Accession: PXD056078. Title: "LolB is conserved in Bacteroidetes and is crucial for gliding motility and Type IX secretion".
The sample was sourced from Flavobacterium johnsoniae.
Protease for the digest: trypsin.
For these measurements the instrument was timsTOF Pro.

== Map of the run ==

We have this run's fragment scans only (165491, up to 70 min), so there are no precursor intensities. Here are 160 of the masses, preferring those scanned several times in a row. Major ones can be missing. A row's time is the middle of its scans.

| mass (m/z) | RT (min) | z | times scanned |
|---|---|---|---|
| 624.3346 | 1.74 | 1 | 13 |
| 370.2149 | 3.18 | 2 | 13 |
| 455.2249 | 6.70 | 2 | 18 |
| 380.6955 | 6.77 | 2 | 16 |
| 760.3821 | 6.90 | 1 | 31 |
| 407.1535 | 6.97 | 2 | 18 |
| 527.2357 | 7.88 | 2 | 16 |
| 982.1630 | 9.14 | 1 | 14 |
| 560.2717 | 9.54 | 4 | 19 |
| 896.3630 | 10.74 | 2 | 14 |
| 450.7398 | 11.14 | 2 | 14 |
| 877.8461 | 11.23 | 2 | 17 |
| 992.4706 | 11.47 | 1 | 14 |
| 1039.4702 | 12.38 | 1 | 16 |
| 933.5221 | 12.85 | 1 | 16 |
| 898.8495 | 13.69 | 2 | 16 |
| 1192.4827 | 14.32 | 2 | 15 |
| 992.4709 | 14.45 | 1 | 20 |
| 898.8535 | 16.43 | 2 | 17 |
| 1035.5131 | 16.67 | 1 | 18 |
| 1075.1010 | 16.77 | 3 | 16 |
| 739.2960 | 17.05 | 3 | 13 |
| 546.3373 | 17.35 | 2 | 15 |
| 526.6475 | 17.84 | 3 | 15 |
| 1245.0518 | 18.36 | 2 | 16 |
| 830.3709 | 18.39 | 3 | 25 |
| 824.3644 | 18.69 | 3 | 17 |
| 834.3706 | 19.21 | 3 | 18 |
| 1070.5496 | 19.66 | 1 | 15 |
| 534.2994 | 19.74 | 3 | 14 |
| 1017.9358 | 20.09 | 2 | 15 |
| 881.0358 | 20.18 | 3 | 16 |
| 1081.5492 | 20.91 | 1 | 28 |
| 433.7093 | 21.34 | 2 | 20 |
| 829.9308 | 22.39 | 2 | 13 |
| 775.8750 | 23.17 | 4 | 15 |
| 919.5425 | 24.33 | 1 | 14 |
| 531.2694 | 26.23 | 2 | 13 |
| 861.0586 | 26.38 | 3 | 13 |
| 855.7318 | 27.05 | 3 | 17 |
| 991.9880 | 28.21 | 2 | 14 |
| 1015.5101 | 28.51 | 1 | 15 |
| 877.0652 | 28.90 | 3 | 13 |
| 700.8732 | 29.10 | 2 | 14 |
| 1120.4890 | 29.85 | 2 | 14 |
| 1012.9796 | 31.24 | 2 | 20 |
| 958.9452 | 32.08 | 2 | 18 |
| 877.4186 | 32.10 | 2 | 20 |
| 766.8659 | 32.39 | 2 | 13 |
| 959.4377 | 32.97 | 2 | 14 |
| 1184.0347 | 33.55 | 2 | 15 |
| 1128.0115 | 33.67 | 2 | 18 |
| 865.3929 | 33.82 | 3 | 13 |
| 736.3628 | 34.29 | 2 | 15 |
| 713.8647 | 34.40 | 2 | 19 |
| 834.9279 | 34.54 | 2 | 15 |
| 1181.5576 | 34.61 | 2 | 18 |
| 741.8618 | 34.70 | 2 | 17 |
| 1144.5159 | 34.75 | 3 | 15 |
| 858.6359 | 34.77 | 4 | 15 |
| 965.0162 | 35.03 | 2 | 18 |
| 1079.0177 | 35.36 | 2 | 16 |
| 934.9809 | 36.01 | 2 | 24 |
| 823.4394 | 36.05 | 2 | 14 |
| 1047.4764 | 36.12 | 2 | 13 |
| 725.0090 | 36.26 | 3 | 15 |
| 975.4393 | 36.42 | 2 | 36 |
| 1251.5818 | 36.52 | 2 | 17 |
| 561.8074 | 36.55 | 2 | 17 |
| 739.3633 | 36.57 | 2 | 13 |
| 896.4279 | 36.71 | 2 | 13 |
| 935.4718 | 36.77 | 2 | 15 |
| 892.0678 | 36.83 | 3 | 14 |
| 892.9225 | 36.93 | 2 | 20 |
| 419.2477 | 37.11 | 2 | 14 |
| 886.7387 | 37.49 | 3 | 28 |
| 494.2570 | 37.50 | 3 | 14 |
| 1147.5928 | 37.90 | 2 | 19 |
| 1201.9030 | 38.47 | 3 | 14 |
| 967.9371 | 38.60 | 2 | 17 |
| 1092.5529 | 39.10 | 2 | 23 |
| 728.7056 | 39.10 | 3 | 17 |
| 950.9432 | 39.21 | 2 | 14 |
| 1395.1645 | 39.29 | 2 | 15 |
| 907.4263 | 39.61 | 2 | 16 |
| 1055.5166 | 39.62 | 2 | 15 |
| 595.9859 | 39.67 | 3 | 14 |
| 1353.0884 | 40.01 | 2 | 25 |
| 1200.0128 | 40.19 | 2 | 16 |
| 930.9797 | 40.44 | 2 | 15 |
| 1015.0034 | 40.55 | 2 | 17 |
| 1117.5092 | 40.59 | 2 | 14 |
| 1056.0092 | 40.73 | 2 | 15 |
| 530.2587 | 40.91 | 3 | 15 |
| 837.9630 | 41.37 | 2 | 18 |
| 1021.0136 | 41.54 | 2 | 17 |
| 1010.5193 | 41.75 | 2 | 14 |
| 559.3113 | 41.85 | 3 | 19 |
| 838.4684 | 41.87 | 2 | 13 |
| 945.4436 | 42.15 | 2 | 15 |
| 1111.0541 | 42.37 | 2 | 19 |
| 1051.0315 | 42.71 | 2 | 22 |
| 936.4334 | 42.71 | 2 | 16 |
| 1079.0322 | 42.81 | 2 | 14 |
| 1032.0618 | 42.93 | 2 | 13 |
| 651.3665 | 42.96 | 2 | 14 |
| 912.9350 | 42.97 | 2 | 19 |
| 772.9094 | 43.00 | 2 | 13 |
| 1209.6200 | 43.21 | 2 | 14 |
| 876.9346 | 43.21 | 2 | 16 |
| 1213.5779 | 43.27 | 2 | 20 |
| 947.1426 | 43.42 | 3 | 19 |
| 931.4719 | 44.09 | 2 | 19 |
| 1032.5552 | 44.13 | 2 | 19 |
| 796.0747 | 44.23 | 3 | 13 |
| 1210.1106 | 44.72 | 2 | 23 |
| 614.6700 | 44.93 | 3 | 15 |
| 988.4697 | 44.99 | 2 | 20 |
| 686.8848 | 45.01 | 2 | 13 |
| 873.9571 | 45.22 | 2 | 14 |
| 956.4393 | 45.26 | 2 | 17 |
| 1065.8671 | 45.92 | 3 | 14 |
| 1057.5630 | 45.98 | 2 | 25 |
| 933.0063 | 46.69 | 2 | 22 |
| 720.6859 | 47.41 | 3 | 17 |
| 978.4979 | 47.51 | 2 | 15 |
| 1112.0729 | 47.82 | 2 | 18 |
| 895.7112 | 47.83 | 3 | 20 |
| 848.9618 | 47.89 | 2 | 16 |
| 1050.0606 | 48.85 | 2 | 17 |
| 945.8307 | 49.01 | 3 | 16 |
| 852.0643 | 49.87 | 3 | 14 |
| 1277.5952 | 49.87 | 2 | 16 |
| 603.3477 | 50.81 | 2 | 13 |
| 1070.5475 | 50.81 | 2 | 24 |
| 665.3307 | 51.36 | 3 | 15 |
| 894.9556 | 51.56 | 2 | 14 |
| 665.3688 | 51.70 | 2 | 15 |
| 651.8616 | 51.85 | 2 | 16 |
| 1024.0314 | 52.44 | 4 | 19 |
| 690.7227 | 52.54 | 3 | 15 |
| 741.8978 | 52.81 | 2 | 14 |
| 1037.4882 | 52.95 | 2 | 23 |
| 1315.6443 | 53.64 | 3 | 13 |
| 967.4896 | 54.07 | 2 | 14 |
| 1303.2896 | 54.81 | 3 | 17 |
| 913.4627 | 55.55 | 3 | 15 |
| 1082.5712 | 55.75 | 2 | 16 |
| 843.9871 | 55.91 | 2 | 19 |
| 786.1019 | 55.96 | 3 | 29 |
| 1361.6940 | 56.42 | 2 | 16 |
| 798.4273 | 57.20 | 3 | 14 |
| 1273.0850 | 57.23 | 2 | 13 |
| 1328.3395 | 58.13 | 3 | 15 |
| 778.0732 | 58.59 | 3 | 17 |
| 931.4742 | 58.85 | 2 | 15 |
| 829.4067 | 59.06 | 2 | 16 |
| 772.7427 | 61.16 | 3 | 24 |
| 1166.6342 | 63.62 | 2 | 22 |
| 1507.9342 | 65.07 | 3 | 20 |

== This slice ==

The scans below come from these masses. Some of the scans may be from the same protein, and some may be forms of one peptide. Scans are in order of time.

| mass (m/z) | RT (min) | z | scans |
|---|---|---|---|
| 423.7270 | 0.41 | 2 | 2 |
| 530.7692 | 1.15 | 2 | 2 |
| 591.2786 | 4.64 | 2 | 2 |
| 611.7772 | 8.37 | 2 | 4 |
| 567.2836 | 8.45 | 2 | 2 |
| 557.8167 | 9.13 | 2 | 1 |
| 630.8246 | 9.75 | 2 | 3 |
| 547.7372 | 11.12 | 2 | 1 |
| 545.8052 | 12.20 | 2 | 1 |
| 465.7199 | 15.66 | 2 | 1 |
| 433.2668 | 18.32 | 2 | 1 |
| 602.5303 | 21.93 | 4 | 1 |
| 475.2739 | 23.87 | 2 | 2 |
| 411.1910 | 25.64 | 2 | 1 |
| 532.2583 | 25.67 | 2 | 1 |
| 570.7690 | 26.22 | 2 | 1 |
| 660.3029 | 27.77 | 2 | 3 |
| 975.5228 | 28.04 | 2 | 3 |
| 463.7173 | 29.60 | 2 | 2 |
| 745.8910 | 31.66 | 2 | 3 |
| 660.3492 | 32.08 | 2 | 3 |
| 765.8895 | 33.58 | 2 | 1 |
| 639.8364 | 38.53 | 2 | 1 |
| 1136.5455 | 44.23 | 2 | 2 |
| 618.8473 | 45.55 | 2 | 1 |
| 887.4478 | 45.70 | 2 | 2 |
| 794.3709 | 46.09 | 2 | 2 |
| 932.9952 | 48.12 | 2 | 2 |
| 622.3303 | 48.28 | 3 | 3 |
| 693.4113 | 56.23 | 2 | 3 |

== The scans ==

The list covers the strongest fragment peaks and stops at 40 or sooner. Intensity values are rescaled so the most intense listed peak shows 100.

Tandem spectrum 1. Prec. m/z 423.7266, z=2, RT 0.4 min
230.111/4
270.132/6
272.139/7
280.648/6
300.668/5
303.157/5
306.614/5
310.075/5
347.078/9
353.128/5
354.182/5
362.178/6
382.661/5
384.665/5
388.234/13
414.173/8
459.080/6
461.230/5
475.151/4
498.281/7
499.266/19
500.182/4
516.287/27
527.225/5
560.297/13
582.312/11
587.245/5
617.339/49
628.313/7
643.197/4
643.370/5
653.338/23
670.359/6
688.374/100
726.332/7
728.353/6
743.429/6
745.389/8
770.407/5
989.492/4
Interpreted peaks: 388.23 is y(3) +VNR; 516.29 is y(4) +Q; 617.34 is y(5) +T; 688.37 is y(6) +A; 230.11 is b(3) +SAA; 272.14 is y(2)-NH3; 498.28 is y(4)-H2O; 499.27 is y(4)-NH3; 670.36 is y(6)-H2O
Candidate: SAATQVNR
Assignment confidence: very high
Source protein: Protein involved in gliding motility SprD (SAMN05444388_108159, A0A1M5RII7)

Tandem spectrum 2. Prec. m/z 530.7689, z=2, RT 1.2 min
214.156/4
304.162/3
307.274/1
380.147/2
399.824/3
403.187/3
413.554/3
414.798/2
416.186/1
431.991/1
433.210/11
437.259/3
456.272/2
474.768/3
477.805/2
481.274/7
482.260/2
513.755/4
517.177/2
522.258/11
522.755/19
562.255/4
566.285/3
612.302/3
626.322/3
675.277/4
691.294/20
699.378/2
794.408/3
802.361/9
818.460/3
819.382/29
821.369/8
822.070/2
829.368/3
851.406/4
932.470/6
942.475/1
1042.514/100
Interpreted peaks: 304.16 is y(2) +ER; 433.21 is y(3) +E; 562.26 is y(4) +E; 691.29 is y(5) +E; 819.38 is y(6) +K; 932.47 is y(7) +L; 802.36 is y(6)-NH3; 481.27 is b(4)-H2O; 482.26 is b(4)-NH3; 214.16 is a(2); 522.26 is precursor-NH3²⁺; 517.18 is internal-EEEE
Candidate: QLKEEEER
Assignment confidence: very high
Source protein: Protein involved in gliding motility SprD (SAMN05444388_108159, A0A1M5RII7)

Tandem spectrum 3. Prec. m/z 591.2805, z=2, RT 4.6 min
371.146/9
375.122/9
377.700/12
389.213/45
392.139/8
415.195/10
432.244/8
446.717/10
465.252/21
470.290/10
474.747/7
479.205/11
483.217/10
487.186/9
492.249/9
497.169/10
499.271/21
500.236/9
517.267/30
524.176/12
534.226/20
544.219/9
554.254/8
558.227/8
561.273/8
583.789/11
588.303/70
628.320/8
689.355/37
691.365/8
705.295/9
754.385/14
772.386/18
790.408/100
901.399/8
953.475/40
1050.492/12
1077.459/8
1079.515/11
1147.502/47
Interpreted peaks: 389.21 is y(3) +NQK; 517.27 is y(4) +Q; 588.30 is y(5) +A; 689.36 is y(6) +T; 790.41 is y(7) +T; 953.48 is y(8) +Y; 772.39 is y(7)-H2O; 1050.49 is y(9)-NH3; 415.20 is internal-TAQN
Candidate: NNYTTAQNQK
Assignment confidence: very high
Source protein: DUF3822 family protein (SAMN05444388_11418, A0A1M5UJ77)

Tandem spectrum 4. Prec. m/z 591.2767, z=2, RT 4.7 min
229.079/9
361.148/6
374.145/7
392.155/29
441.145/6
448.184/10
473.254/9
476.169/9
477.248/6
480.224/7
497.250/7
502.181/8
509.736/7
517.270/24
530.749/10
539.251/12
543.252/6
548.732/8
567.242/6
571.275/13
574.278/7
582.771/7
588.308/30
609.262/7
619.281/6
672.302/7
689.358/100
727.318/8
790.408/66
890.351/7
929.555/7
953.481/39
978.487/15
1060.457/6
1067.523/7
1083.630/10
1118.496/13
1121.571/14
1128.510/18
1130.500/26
Same precursor as scan 3 and at about the same time. Shared peaks include that scan's y(4), y(5), y(6), y(7) and y(8).
Interpreted peaks: 517.27 is y(4); 588.31 is y(5) +A; 689.36 is y(6) +T; 790.41 is y(7) +T; 953.48 is y(8) +Y; 1067.52 is y(9) +N; 392.16 is b(3) +NNY; 571.28 is y(5)-NH3; 374.15 is b(3)-H2O; 476.17 is b(4)-NH3; 890.35 is b(8)-NH3; 582.77 is precursor-NH3²⁺
Candidate: NNYTTAQNQK
Assignment confidence: very high
Source protein: DUF3822 family protein (SAMN05444388_11418, A0A1M5UJ77)

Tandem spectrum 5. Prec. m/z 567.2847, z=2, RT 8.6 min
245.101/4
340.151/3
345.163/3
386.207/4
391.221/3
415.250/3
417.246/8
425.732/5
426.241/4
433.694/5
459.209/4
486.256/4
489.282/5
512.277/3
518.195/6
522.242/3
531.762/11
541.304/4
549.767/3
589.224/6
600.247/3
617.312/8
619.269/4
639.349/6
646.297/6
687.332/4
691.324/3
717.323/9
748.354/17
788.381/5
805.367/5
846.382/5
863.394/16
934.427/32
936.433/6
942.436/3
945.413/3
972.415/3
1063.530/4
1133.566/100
Interpreted peaks: 417.25 is y(4); 748.35 is y(7) +MEA; 863.39 is y(8) +D; 934.43 is y(9) +A; 531.76 is y(10)²⁺ +K; 386.21 is b(4); 646.30 is b(6) +ME; 717.32 is b(7) +A; 846.38 is y(8)-NH3; 459.21 is y(9)-NH3²⁺; 1133.57 is precursor
Candidate: AKADMEAAQAK
Assignment confidence: very high
Source protein: Protein involved in gliding motility SprD (SAMN05444388_108159, A0A1M5RII7)

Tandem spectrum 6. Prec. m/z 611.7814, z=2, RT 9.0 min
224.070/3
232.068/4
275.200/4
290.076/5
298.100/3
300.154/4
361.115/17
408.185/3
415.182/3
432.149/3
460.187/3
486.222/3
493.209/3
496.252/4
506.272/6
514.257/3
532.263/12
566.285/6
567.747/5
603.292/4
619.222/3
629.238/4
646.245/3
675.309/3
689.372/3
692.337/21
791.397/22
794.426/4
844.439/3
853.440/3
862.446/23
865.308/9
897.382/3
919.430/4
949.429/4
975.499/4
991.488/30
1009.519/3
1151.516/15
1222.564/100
Interpreted peaks: 506.27 is y(4); 692.34 is y(6) +DA; 791.40 is y(7) +V; 862.45 is y(8) +A; 991.49 is y(9) +E; 496.25 is y(9)²⁺; 1151.52 is y(10) +C[Carbamidomethyl]; 361.12 is b(3) +AC[Carbamidomethyl]E; 432.15 is b(4) +A; 646.25 is b(6) +VD; 675.31 is y(6)-NH3; 844.44 is y(8)-H2O; 567.75 is y(10)-NH3²⁺; 300.15 is internal-EAV; 415.18 is internal-EAVD; 460.19 is internal-C[Carbamidomethyl]EAV
Candidate: AC[Carbamidomethyl]EAVDAC[Carbamidomethyl]AKK
Assignment confidence: very high
Source protein: 2,3-bisphosphoglycerate-independent phosphoglycerate mutase (gpmI, A5FJ26)

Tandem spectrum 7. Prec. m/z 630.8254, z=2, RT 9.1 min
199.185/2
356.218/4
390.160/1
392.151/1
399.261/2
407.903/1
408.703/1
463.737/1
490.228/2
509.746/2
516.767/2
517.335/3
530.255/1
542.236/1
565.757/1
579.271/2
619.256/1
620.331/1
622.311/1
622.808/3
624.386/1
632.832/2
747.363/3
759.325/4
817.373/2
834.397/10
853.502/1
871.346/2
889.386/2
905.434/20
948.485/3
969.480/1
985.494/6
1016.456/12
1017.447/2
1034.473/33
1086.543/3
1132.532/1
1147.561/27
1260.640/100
Interpreted peaks: 747.36 is y(6); 834.40 is y(7) +S; 905.43 is y(8) +A; 1034.47 is y(9) +E; 1147.56 is y(10) +L; 356.22 is b(3) +ILE; 985.49 is b(9); 817.37 is y(7)-NH3; 1016.46 is y(9)-H2O; 1017.45 is y(9)-NH3; 622.31 is precursor-NH3²⁺; 1260.64 is precursor
Candidate: ILEASKNNDEK
Assignment confidence: very high
Source protein: DUF3822 family protein (SAMN05444388_11418, A0A1M5UJ77)

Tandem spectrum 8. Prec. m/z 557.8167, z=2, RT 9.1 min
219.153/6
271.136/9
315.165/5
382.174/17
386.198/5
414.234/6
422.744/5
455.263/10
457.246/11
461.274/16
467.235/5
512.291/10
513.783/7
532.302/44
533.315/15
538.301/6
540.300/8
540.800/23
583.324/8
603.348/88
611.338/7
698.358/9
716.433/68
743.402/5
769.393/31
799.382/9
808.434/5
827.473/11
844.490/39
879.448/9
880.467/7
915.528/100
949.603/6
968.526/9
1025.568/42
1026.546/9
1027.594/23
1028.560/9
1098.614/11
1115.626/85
Interpreted peaks: 461.27 is y(4); 532.30 is y(5) +A; 603.35 is y(6) +A; 716.43 is y(7) +L; 844.49 is y(8) +Q; 422.74 is y(8)²⁺; 915.53 is y(9) +A; 271.14 is b(3) +AQA; 512.29 is b(5) +QL; 583.32 is b(6) +A; 769.39 is b(8) +AD; 968.53 is b(10) +KA; 827.47 is y(8)-NH3; 414.23 is y(8)-NH3²⁺; 1025.57 is y(10)-H2O; 1026.55 is y(10)-NH3; 513.78 is y(10)-NH3²⁺; 382.17 is b(4)-NH3; 880.47 is b(9)-NH3; 315.17 is internal-ADK
Candidate: AQAQLAADKAK
Assignment confidence: very high
Source protein: Protein involved in gliding motility SprD (SAMN05444388_108159, A0A1M5RII7)

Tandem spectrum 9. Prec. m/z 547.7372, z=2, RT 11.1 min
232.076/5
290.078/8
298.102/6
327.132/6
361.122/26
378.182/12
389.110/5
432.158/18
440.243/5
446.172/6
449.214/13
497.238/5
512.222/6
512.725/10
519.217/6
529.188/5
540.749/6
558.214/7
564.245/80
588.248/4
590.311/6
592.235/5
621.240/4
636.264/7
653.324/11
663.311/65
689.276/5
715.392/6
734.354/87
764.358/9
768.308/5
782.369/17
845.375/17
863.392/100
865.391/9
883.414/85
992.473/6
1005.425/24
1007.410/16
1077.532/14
Compared with scan 6, this peptide measures about 128.09 Da lighter. Recurring here: scan 6's b(3) and b(4). Shifted by that mass: that scan's y(4) to 378.18 (y(3) here), y(6) to 564.25 (y(5) here), y(7) to 663.31 (y(6) here), y(8) to 734.35 (y(7) here), y(9) to 863.39 (y(8) here).
Interpreted peaks: 378.18 is y(3) +C[Carbamidomethyl]AK; 449.21 is y(4) +A; 564.25 is y(5) +D; 663.31 is y(6) +V; 734.35 is y(7) +A; 863.39 is y(8) +E; 512.22 is y(9)²⁺ +C[Carbamidomethyl]; 232.08 is b(2) +AC[Carbamidomethyl]; 361.12 is b(3) +E; 432.16 is b(4) +A; 845.38 is y(8)-H2O; 1005.43 is y(9)-H2O; 446.17 is internal-VDAC[Carbamidomethyl]
Candidate: AC[Carbamidomethyl]EAVDAC[Carbamidomethyl]AK
Assignment confidence: very high
Source protein: 2,3-bisphosphoglycerate-independent phosphoglycerate mutase (gpmI, A5FJ26)

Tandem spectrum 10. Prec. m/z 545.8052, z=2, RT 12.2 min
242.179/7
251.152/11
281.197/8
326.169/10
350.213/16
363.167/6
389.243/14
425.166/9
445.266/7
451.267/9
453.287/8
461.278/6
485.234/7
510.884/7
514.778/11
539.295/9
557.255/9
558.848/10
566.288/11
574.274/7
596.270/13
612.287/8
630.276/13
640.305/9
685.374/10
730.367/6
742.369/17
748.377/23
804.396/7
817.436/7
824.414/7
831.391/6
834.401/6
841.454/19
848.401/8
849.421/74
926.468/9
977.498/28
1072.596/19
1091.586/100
Interpreted peaks: 389.24 is y(3) +IEK; 748.38 is y(6) +ETE; 849.42 is y(7) +T; 977.50 is y(8) +K; 730.37 is y(6)-H2O; 926.47 is b(8)-H2O
Candidate: IKTETEIEK
Assignment confidence: very high
Source protein: Protein involved in gliding motility SprD (SAMN05444388_108159, A0A1M5RII7)

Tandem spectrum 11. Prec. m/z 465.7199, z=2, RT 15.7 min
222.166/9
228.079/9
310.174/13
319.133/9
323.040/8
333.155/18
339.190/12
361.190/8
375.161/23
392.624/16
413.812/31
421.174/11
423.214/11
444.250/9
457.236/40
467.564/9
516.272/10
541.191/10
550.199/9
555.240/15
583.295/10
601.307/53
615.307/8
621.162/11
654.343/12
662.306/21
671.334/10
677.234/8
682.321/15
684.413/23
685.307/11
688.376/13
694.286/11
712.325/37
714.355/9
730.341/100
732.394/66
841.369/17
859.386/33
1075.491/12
Interpreted peaks: 310.17 is y(2) +YK; 457.24 is y(3) +F; 601.31 is y(5) +SG; 730.34 is y(6) +E; 859.39 is y(7) +E; 583.30 is y(5)-H2O; 712.33 is y(6)-H2O; 841.37 is y(7)-H2O; 421.17 is internal-ESGF
Candidate: AEESGFYK
Assignment confidence: high
Source protein: DUF937 domain-containing protein (SAMN05444388_101562, A0A1M5GUL2)

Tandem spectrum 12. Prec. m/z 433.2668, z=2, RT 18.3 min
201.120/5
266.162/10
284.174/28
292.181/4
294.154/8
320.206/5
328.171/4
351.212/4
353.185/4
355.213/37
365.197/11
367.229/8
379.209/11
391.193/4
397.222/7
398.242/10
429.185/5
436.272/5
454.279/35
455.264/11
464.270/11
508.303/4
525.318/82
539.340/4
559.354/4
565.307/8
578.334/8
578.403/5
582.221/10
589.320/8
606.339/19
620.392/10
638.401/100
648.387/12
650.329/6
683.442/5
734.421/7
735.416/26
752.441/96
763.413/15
Interpreted peaks: 284.17 is y(2) +HK; 355.21 is y(3) +A; 454.28 is y(4) +V; 525.32 is y(5) +A; 638.40 is y(6) +L; 752.44 is y(7) +N; 266.16 is y(2)-H2O; 436.27 is y(4)-H2O; 735.42 is y(7)-NH3; 351.21 is b(7)-H2O²⁺; 379.21 is internal-AVAH; 398.24 is internal-NLAV
Candidate: INLAVAHK
Assignment confidence: very high
Source protein: 2,3-bisphosphoglycerate-independent phosphoglycerate mutase (gpmI, A5FJ26)

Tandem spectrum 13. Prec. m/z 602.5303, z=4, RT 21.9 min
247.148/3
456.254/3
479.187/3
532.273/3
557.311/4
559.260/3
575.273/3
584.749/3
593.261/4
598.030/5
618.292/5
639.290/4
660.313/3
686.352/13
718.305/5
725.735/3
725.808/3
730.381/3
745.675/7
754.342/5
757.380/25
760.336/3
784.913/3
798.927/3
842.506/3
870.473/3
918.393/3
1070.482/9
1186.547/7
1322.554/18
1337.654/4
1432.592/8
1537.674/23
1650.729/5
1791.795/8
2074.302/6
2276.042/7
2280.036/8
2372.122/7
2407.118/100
Interpreted peaks: 1070.48 is y(8); 593.26 is y(9)²⁺ +D; 1322.55 is y(10) +H; 725.81 is y(11)²⁺ +Q; 1537.67 is y(12) +S; 1650.73 is y(13) +L; 456.25 is b(4); 557.31 is b(5) +T; 686.35 is b(6) +E; 757.38 is b(7) +A; 870.47 is b(8) +L; 1337.65 is b(12); 754.34 is b(19)³⁺; 584.75 is y(9)-NH3²⁺; 1432.59 is y(11)-H2O; 760.34 is y(12)-H2O²⁺; 660.31 is b(12)-H2O²⁺; 598.03 is precursor-H2O⁴⁺; 2407.12 is precursor
Candidate: GRELTEALSQHDFHEQNMHK
Assignment confidence: high
Source protein: 2,3-bisphosphoglycerate-independent phosphoglycerate mutase (gpmI, A5FJ26)

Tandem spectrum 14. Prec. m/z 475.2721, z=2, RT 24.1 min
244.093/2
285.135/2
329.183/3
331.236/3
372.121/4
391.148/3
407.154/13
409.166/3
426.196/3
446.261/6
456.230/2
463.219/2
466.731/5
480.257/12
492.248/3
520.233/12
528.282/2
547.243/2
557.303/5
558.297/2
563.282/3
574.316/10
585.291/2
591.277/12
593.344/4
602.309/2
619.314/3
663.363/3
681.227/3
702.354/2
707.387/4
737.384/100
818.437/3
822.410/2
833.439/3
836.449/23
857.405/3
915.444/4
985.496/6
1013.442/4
Interpreted peaks: 331.24 is y(3) +LAK; 446.26 is y(4) +D; 574.32 is y(5) +Q; 737.38 is y(6) +Y; 836.45 is y(7) +V; 619.31 is b(5); 557.30 is y(5)-NH3; 818.44 is y(7)-H2O; 244.09 is internal-QD; 407.15 is internal-YQD
Candidate: IVYQDLAK
Assignment confidence: very high
Source protein: 2,3-bisphosphoglycerate-independent phosphoglycerate mutase (gpmI, A5FJ26)

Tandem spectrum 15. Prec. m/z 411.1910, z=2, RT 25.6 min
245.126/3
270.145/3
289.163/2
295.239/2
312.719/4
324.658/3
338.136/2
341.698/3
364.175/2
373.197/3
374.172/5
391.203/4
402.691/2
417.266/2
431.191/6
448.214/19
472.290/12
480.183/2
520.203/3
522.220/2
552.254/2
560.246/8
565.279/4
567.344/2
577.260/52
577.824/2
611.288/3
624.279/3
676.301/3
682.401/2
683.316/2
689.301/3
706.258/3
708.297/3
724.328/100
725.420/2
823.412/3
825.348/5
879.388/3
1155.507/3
Interpreted peaks: 448.21 is y(4); 577.26 is y(5) +E; 724.33 is y(6) +F; 245.13 is b(2) +PF; 374.17 is b(3) +E; 431.19 is b(4) +G; 560.25 is b(5) +E
Candidate: PFEGESR
Assignment confidence: very high
Source protein: 2,3-bisphosphoglycerate-independent phosphoglycerate mutase (gpmI, A5FJ26)

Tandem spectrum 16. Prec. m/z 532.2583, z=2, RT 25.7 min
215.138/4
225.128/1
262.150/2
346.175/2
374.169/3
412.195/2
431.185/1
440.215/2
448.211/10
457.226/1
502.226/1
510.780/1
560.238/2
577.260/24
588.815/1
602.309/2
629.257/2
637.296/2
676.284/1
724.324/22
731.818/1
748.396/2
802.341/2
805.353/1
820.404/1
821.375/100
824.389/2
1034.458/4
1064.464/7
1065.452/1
Compared with scan 15, this peptide measures about 242.13 Da heavier. The peaks in common include scan 15's y(4), y(5) and y(6).
Interpreted peaks: 262.15 is y(2) +SR; 448.21 is y(4) +GE; 577.26 is y(5) +E; 724.32 is y(6) +F; 821.38 is y(7) +P; 374.17 is y(3)-NH3; 431.19 is y(4)-NH3; 215.14 is a(2)
Candidate: EIPFEGESR
Assignment confidence: very high
Source protein: 2,3-bisphosphoglycerate-independent phosphoglycerate mutase (gpmI, A5FJ26)

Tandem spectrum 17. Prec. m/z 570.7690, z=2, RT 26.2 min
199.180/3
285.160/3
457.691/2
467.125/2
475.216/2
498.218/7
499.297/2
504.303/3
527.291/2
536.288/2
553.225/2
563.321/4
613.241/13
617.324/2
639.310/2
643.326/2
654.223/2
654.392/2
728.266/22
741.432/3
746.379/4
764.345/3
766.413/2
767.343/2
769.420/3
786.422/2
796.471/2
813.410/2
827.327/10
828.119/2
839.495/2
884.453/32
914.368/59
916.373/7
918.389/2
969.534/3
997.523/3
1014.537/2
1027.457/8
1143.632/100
Interpreted peaks: 498.22 is y(3) +C[Carbamidomethyl]YR; 613.24 is y(4) +D; 728.27 is y(5) +D; 827.33 is y(6) +V; 914.37 is y(7) +S; 457.69 is y(7)²⁺; 1027.46 is y(8) +L; 643.33 is b(6); 199.18 is a(2)
Candidate: ILSVDDC[Carbamidomethyl]YR
Assignment confidence: very high
Source protein: DUF937 domain-containing protein (SAMN05444388_101562, A0A1M5GUL2)

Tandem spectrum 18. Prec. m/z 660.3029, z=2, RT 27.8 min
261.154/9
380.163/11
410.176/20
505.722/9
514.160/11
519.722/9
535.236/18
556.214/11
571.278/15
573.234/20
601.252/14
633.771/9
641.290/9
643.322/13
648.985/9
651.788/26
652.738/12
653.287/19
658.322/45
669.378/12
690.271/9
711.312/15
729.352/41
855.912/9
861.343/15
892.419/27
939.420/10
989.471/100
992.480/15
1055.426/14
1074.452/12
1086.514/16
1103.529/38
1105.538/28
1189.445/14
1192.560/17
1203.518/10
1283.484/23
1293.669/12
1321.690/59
Interpreted peaks: 261.15 is y(2) +NK; 571.28 is y(4) +FY; 658.32 is y(5) +S; 729.35 is y(6) +A; 892.42 is y(7) +Y; 989.47 is y(8) +P; 1103.53 is y(9) +N; 641.29 is y(5)-NH3; 573.23 is b(5)-H2O; 651.79 is precursor-NH3²⁺
Candidate: ESNPYASFYNK
Assignment confidence: very high
Source protein: Protein involved in gliding motility SprD (SAMN05444388_108159, A0A1M5RII7)

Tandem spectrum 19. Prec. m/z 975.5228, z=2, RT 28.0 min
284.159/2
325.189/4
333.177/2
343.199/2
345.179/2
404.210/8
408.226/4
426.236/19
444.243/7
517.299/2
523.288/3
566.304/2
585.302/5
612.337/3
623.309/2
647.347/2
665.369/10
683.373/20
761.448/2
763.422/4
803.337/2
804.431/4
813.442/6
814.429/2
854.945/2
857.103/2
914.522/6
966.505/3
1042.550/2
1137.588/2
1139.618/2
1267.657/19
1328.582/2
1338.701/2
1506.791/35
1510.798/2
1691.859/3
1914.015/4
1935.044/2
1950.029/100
Interpreted peaks: 333.18 is y(3) +ADK; 404.21 is y(4) +A; 517.30 is y(5) +L; 813.44 is y(8) +PAQ; 1042.55 is y(10) +QT; 1267.66 is y(12) +PQ; 1338.70 is y(13) +A; 1506.79 is y(15) +PA; 804.43 is y(16)²⁺ +T; 854.95 is y(17)²⁺ +T; 343.20 is b(4); 444.24 is b(5) +T; 612.34 is b(7) +PA; 683.37 is b(8) +A; 1137.59 is b(12); 1691.86 is y(17)-NH3; 325.19 is b(4)-H2O; 426.24 is b(5)-H2O; 523.29 is b(6)-H2O; 665.37 is b(8)-H2O; 966.51 is precursor-H2O²⁺; 1950.03 is precursor
Candidate: AAVTTPAAPQQTPAQLAADK
Assignment confidence: very high
Source protein: Protein involved in gliding motility SprD (SAMN05444388_108159, A0A1M5RII7)

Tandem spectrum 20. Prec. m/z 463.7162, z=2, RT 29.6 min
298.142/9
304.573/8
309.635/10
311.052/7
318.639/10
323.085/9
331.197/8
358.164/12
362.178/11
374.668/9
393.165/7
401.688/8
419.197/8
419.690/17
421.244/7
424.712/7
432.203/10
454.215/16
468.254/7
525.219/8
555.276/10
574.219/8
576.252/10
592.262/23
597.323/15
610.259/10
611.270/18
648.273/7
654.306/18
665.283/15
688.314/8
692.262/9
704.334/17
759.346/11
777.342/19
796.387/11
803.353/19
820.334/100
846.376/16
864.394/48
Interpreted peaks: no ion series assigned
Candidate: no reliable match

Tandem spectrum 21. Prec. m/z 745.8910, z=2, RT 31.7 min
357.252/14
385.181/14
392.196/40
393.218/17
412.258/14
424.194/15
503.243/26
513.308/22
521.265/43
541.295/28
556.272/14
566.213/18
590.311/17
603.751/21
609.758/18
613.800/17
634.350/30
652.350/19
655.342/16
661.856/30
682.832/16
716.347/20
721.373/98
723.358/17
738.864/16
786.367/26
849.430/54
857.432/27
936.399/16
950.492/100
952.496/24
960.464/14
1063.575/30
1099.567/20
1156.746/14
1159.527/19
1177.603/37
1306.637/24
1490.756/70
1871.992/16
Interpreted peaks: 521.27 is y(5); 634.35 is y(6) +I; 721.37 is y(7) +S; 849.43 is y(8) +Q; 950.49 is y(9) +T; 1063.58 is y(10) +L; 1177.60 is y(11) +N; 1306.64 is y(12) +E; 541.30 is b(5); 857.43 is b(8) +TQS; 1099.57 is b(10) +IE; 503.24 is y(5)-H2O; 952.50 is b(9)-H2O
Candidate: AIENLTQSIEGTSK
Assignment confidence: very high
Source protein: Protein involved in gliding motility SprD (SAMN05444388_108159, A0A1M5RII7)

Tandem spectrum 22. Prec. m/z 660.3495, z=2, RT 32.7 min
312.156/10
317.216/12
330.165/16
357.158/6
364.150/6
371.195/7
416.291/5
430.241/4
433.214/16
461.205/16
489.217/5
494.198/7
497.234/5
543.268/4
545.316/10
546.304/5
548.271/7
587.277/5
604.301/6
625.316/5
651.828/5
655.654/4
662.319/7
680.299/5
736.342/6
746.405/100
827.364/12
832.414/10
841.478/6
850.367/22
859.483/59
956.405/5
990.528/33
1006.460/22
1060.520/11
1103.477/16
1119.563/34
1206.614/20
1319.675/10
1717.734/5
Interpreted peaks: 317.22 is y(3) +GIK; 416.29 is y(4) +V; 746.41 is y(7) +SNE; 859.48 is y(8) +I; 430.24 is y(8)²⁺; 990.53 is y(9) +M; 1119.56 is y(10) +E; 1206.61 is y(11) +S; 330.17 is b(3) +ISE; 461.21 is b(4) +M; 841.48 is y(8)-H2O; 312.16 is b(3)-H2O; 651.83 is precursor-NH3²⁺; 1319.68 is precursor
Candidate: ISEMISNEVGIK
Assignment confidence: very high
Source protein: DUF937 domain-containing protein (SAMN05444388_101562, A0A1M5GUL2)

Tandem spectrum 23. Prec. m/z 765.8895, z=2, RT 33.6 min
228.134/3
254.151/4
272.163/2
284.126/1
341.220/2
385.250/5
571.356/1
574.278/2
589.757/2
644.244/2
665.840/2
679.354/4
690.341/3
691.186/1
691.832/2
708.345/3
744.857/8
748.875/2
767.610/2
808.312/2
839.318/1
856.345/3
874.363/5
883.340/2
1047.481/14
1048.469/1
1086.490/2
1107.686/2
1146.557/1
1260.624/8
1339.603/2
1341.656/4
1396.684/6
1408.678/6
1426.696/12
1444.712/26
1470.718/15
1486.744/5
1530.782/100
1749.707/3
Interpreted peaks: 1047.48 is y(8); 1146.56 is y(9) +V; 272.16 is b(3) +IAS; 385.25 is b(4) +I; 254.15 is b(3)-H2O; 1530.78 is precursor
Candidate: IASIVGRYYAM[Oxidation]DR
Assignment confidence: high
Source protein: 2,3-bisphosphoglycerate-independent phosphoglycerate mutase (gpmI, A5FJ26)

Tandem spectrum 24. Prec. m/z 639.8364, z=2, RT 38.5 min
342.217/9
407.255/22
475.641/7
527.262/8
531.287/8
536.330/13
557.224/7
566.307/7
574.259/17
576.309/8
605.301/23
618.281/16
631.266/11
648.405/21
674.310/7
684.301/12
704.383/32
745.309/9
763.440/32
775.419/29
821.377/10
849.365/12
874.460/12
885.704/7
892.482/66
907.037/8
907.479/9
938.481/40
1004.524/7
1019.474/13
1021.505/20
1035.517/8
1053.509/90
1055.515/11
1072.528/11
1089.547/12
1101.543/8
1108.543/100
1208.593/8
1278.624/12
Interpreted peaks: 648.41 is y(5); 763.44 is y(6) +D; 892.48 is y(7) +E; 1021.51 is y(8) +E; 1108.54 is y(9) +S; 631.27 is b(6); 1019.47 is b(9) +LQF; 874.46 is y(7)-H2O
Candidate: GISEEDLQFIK
Assignment confidence: very high
Source protein: histidine kinase (SAMN05444388_10746, A0A1M5QJ22)
Likely also present: LIDYAVDELTK, charge 2, m/z 640.34; its peaks: 576.31 is b(5); 704.38 is y(6); 775.42 is y(7); 1053.51 is y(9)

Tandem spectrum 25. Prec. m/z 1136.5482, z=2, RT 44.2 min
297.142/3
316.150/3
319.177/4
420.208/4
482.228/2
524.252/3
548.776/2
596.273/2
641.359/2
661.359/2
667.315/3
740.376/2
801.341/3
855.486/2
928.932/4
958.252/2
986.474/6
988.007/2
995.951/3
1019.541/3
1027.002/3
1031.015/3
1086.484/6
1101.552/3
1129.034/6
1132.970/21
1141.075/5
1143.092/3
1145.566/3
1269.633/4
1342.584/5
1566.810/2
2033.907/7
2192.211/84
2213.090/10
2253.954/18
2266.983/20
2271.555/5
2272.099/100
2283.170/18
Interpreted peaks: 319.18 is y(3) +SGR; 482.23 is y(4) +Y; 596.27 is y(5) +N; 667.32 is y(6) +A; 1269.63 is y(11); 524.25 is b(4)-H2O; 801.34 is b(6)-NH3
Candidate: QWVQFENAPQTYLANYSGR
Assignment confidence: high
Source protein: Protein involved in gliding motility SprD (SAMN05444388_108159, A0A1M5RII7)

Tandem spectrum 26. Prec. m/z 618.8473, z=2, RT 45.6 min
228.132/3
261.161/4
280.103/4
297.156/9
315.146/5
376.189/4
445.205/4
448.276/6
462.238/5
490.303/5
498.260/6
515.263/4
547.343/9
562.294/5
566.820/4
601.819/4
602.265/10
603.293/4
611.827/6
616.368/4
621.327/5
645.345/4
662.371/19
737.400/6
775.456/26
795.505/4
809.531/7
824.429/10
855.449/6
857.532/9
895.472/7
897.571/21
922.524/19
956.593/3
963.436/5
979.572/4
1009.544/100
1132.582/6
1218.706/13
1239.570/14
Interpreted peaks: 448.28 is y(4); 547.34 is y(5) +V; 662.37 is y(6) +D; 775.46 is y(7) +L; 922.52 is y(8) +F; 1009.54 is y(9) +S; 228.13 is b(2) +NI; 462.24 is b(4) +SF; 645.35 is y(6)-NH3; 297.16 is b(3)-H2O; 445.21 is b(4)-NH3; 261.16 is internal-FL; 376.19 is internal-FLD
Candidate: NISFLDVSTLK
Assignment confidence: very high
Source protein: DUF3822 family protein (SAMN05444388_11418, A0A1M5UJ77)

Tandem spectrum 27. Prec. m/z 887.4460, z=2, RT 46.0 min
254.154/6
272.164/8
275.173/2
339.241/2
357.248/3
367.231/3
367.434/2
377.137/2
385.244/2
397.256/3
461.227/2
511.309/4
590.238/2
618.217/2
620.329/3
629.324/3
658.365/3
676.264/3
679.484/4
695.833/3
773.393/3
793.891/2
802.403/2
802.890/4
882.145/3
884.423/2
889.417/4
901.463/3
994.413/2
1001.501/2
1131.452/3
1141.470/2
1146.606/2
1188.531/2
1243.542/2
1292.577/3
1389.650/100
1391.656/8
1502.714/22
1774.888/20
Interpreted peaks: no ion series assigned
Candidate: not identified

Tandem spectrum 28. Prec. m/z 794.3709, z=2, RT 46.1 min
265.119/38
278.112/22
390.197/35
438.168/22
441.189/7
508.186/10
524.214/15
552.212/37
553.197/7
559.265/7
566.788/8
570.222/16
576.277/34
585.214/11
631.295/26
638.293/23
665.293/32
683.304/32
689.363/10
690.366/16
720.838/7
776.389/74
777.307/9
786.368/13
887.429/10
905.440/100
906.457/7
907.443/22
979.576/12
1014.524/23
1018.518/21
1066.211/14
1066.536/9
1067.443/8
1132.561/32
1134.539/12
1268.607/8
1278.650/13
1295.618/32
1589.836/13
Interpreted peaks: 390.20 is y(4); 576.28 is y(5) +W; 689.36 is y(6) +L; 776.39 is y(7) +S; 905.44 is y(8) +E; 1018.52 is y(9) +I; 1132.56 is y(10) +N; 566.79 is y(10)²⁺; 1295.62 is y(11) +Y; 570.22 is b(4); 683.30 is b(5) +I; 887.43 is y(8)-H2O; 720.84 is y(12)-H2O²⁺; 438.17 is b(3)-H2O; 552.21 is b(4)-H2O; 553.20 is b(4)-NH3; 665.29 is b(5)-H2O; 265.12 is a(2); 278.11 is internal-YN
Candidate: EYYNIESLWGDAK
Assignment confidence: very high
Source protein: Ribosomal silencing factor RsfS (rsfS, A0A1J7BSF7)

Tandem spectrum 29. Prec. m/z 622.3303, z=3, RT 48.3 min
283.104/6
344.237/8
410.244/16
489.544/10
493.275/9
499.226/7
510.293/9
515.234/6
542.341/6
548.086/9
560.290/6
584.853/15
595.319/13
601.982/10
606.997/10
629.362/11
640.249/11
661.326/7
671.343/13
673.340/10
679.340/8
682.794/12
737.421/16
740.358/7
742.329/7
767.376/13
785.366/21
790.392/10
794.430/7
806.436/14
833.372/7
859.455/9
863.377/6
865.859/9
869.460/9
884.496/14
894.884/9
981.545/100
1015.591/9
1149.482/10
Interpreted peaks: 510.29 is y(4); 737.42 is y(6) +IN; 884.50 is y(7) +F; 981.55 is y(8) +P; 671.34 is b(7); 785.37 is b(8) +N; 493.28 is y(4)-NH3; 767.38 is b(8)-H2O
Candidate: VSAIDNANVPFINSLYK
Assignment confidence: high
Source protein: 2,3-bisphosphoglycerate-independent phosphoglycerate mutase (gpmI, A5FJ26)

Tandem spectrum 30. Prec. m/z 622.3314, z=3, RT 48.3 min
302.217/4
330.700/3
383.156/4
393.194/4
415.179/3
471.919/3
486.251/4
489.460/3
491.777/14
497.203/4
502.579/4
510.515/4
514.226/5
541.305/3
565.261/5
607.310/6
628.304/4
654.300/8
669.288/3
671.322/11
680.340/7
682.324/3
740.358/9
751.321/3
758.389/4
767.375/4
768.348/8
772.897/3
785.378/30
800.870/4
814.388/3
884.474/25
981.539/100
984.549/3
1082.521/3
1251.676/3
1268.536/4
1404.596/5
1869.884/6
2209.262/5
Interpreted peaks: 884.47 is y(7); 981.54 is y(8) +P; 486.25 is b(5); 785.38 is b(8) +NAN; 607.31 is y(5)-NH3; 654.30 is b(7)-NH3; 767.38 is b(8)-H2O; 768.35 is b(8)-NH3
Candidate: VSAIDNANVPFINSLYK
Assignment confidence: high
Source protein: 2,3-bisphosphoglycerate-independent phosphoglycerate mutase (gpmI, A5FJ26)

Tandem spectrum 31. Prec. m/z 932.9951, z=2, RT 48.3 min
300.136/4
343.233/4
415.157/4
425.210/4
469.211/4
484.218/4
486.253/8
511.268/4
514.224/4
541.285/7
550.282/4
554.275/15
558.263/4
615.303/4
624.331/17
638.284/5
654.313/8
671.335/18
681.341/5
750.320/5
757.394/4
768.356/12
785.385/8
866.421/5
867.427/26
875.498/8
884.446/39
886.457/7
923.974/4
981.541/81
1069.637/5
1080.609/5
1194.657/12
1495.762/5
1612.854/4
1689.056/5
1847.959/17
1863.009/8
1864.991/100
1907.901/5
Same neutral mass as scan 30, at another charge and at about the same time. The peaks in common include scan 30's b(5), b(8) and y(8).
Interpreted peaks: 624.33 is y(5); 981.54 is y(8) +PFI; 1080.61 is y(9) +V; 1194.66 is y(10) +N; 486.25 is b(5); 671.34 is b(7) +NA; 785.39 is b(8) +N; 884.45 is b(9) +V; 654.31 is b(7)-NH3; 768.36 is b(8)-NH3; 866.42 is b(9)-H2O; 867.43 is b(9)-NH3; 923.97 is precursor-H2O²⁺; 1864.99 is precursor; 415.16 is internal-DNAN
Candidate: VSAIDNANVPFINSLYK
Assignment confidence: high
Source protein: 2,3-bisphosphoglycerate-independent phosphoglycerate mutase (gpmI, A5FJ26)

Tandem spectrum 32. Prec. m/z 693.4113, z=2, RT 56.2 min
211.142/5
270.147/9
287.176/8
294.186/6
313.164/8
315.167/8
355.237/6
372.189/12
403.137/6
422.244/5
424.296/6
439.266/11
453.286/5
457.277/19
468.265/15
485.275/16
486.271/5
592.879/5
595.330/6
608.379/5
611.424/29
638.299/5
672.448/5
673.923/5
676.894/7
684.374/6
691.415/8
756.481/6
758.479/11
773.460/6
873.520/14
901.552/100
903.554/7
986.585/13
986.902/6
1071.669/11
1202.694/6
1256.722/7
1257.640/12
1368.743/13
Interpreted peaks: 294.19 is y(2) +FK; 691.42 is y(6); 901.55 is y(8) +PL; 1071.67 is y(10) +GL; 592.88 is y(11)²⁺ +I; 315.17 is b(4); 372.19 is b(5) +G; 485.28 is b(6) +L; 457.28 is a(6); 608.38 is internal-PLANVI
Candidate: GSGIGLPLANVIFK
Assignment confidence: high
Source protein: histidine kinase (SAMN05444388_10746, A0A1M5QJ22)

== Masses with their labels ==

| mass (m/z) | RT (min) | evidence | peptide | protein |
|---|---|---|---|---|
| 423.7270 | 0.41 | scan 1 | SAATQVNR | Protein involved in gliding motility SprD (A0A1M5RII7) |
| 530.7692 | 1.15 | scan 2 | QLKEEEER | Protein involved in gliding motility SprD (A0A1M5RII7) |
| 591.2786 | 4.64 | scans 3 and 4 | NNYTTAQNQK | DUF3822 family protein (A0A1M5UJ77) |
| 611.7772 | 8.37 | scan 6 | AC[Carbamidomethyl]EAVDAC[Carbamidomethyl]AKK | gpmI |
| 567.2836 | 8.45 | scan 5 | AKADMEAAQAK | Protein involved in gliding motility SprD (A0A1M5RII7) |
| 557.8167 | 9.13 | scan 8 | AQAQLAADKAK | Protein involved in gliding motility SprD (A0A1M5RII7) |
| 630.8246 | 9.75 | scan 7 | ILEASKNNDEK | DUF3822 family protein (A0A1M5UJ77) |
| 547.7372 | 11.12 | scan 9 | AC[Carbamidomethyl]EAVDAC[Carbamidomethyl]AK | gpmI |
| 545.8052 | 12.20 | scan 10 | IKTETEIEK | Protein involved in gliding motility SprD (A0A1M5RII7) |
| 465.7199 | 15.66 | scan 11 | AEESGFYK | DUF937 domain-containing protein (A0A1M5GUL2) |
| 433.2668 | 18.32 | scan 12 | INLAVAHK | gpmI |
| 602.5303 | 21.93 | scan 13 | GRELTEALSQHDFHEQNMHK | gpmI |
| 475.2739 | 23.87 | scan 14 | IVYQDLAK | gpmI |
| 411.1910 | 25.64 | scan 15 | PFEGESR | gpmI |
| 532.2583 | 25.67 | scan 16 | EIPFEGESR | gpmI |
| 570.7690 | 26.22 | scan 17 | ILSVDDC[Carbamidomethyl]YR | DUF937 domain-containing protein (A0A1M5GUL2) |
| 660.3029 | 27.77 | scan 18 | ESNPYASFYNK | Protein involved in gliding motility SprD (A0A1M5RII7) |
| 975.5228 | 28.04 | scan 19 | AAVTTPAAPQQTPAQLAADK | Protein involved in gliding motility SprD (A0A1M5RII7) |
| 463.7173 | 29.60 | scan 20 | no label | - |
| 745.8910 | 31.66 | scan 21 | AIENLTQSIEGTSK | Protein involved in gliding motility SprD (A0A1M5RII7) |
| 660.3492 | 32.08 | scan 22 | ISEMISNEVGIK | DUF937 domain-containing protein (A0A1M5GUL2) |
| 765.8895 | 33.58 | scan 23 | IASIVGRYYAM[Oxidation]DR | gpmI |
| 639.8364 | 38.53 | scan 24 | GISEEDLQFIK | histidine kinase (A0A1M5QJ22) |
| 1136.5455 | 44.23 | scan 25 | QWVQFENAPQTYLANYSGR | Protein involved in gliding motility SprD (A0A1M5RII7) |
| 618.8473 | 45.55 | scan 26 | NISFLDVSTLK | DUF3822 family protein (A0A1M5UJ77) |
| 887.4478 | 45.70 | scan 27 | no label | - |
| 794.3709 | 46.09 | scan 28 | EYYNIESLWGDAK | rsfS |
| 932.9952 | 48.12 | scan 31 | VSAIDNANVPFINSLYK | gpmI |
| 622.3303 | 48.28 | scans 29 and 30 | VSAIDNANVPFINSLYK | gpmI |
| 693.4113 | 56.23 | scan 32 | GSGIGLPLANVIFK | histidine kinase (A0A1M5QJ22) |

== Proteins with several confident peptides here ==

- Scans 1, 2, 5, 8, 10, 18, 19, 21 and 25: 9 peptides of Protein involved in gliding motility SprD (SAMN05444388_108159, A0A1M5RII7). These scans cover residues 55-65, 67-85, 331-338, 423-433, 511-530, 944-954, 1219-1226, 1255-1268 and 1390-1398 of its 1537 residues.
- Scans 3, 4, 7 and 26: 3 peptides of DUF3822 family protein (SAMN05444388_11418, A0A1M5UJ77). These scans cover residues 156-166, 243-253 and 256-265 of its 272 residues.
- Scans 6, 9, 12, 13, 14, 15, 16, 23, 29, 30 and 31: 9 peptides of 2,3-bisphosphoglycerate-independent phosphoglycerate mutase (gpmI, A5FJ26). These scans cover residues 21-37, 73-88, 177-189, 263-282, 345-353 and 413-423 of its 505 residues.
- Scans 11, 17 and 22: 3 peptides of DUF937 domain-containing protein (SAMN05444388_101562, A0A1M5GUL2). These scans cover residues 51-58, 81-89 and 107-118 of its 200 residues.
- Scans 24 and 32: 2 peptides of histidine kinase (SAMN05444388_10746, A0A1M5QJ22). These scans cover residues 389-399 and 413-426 of its 451 residues.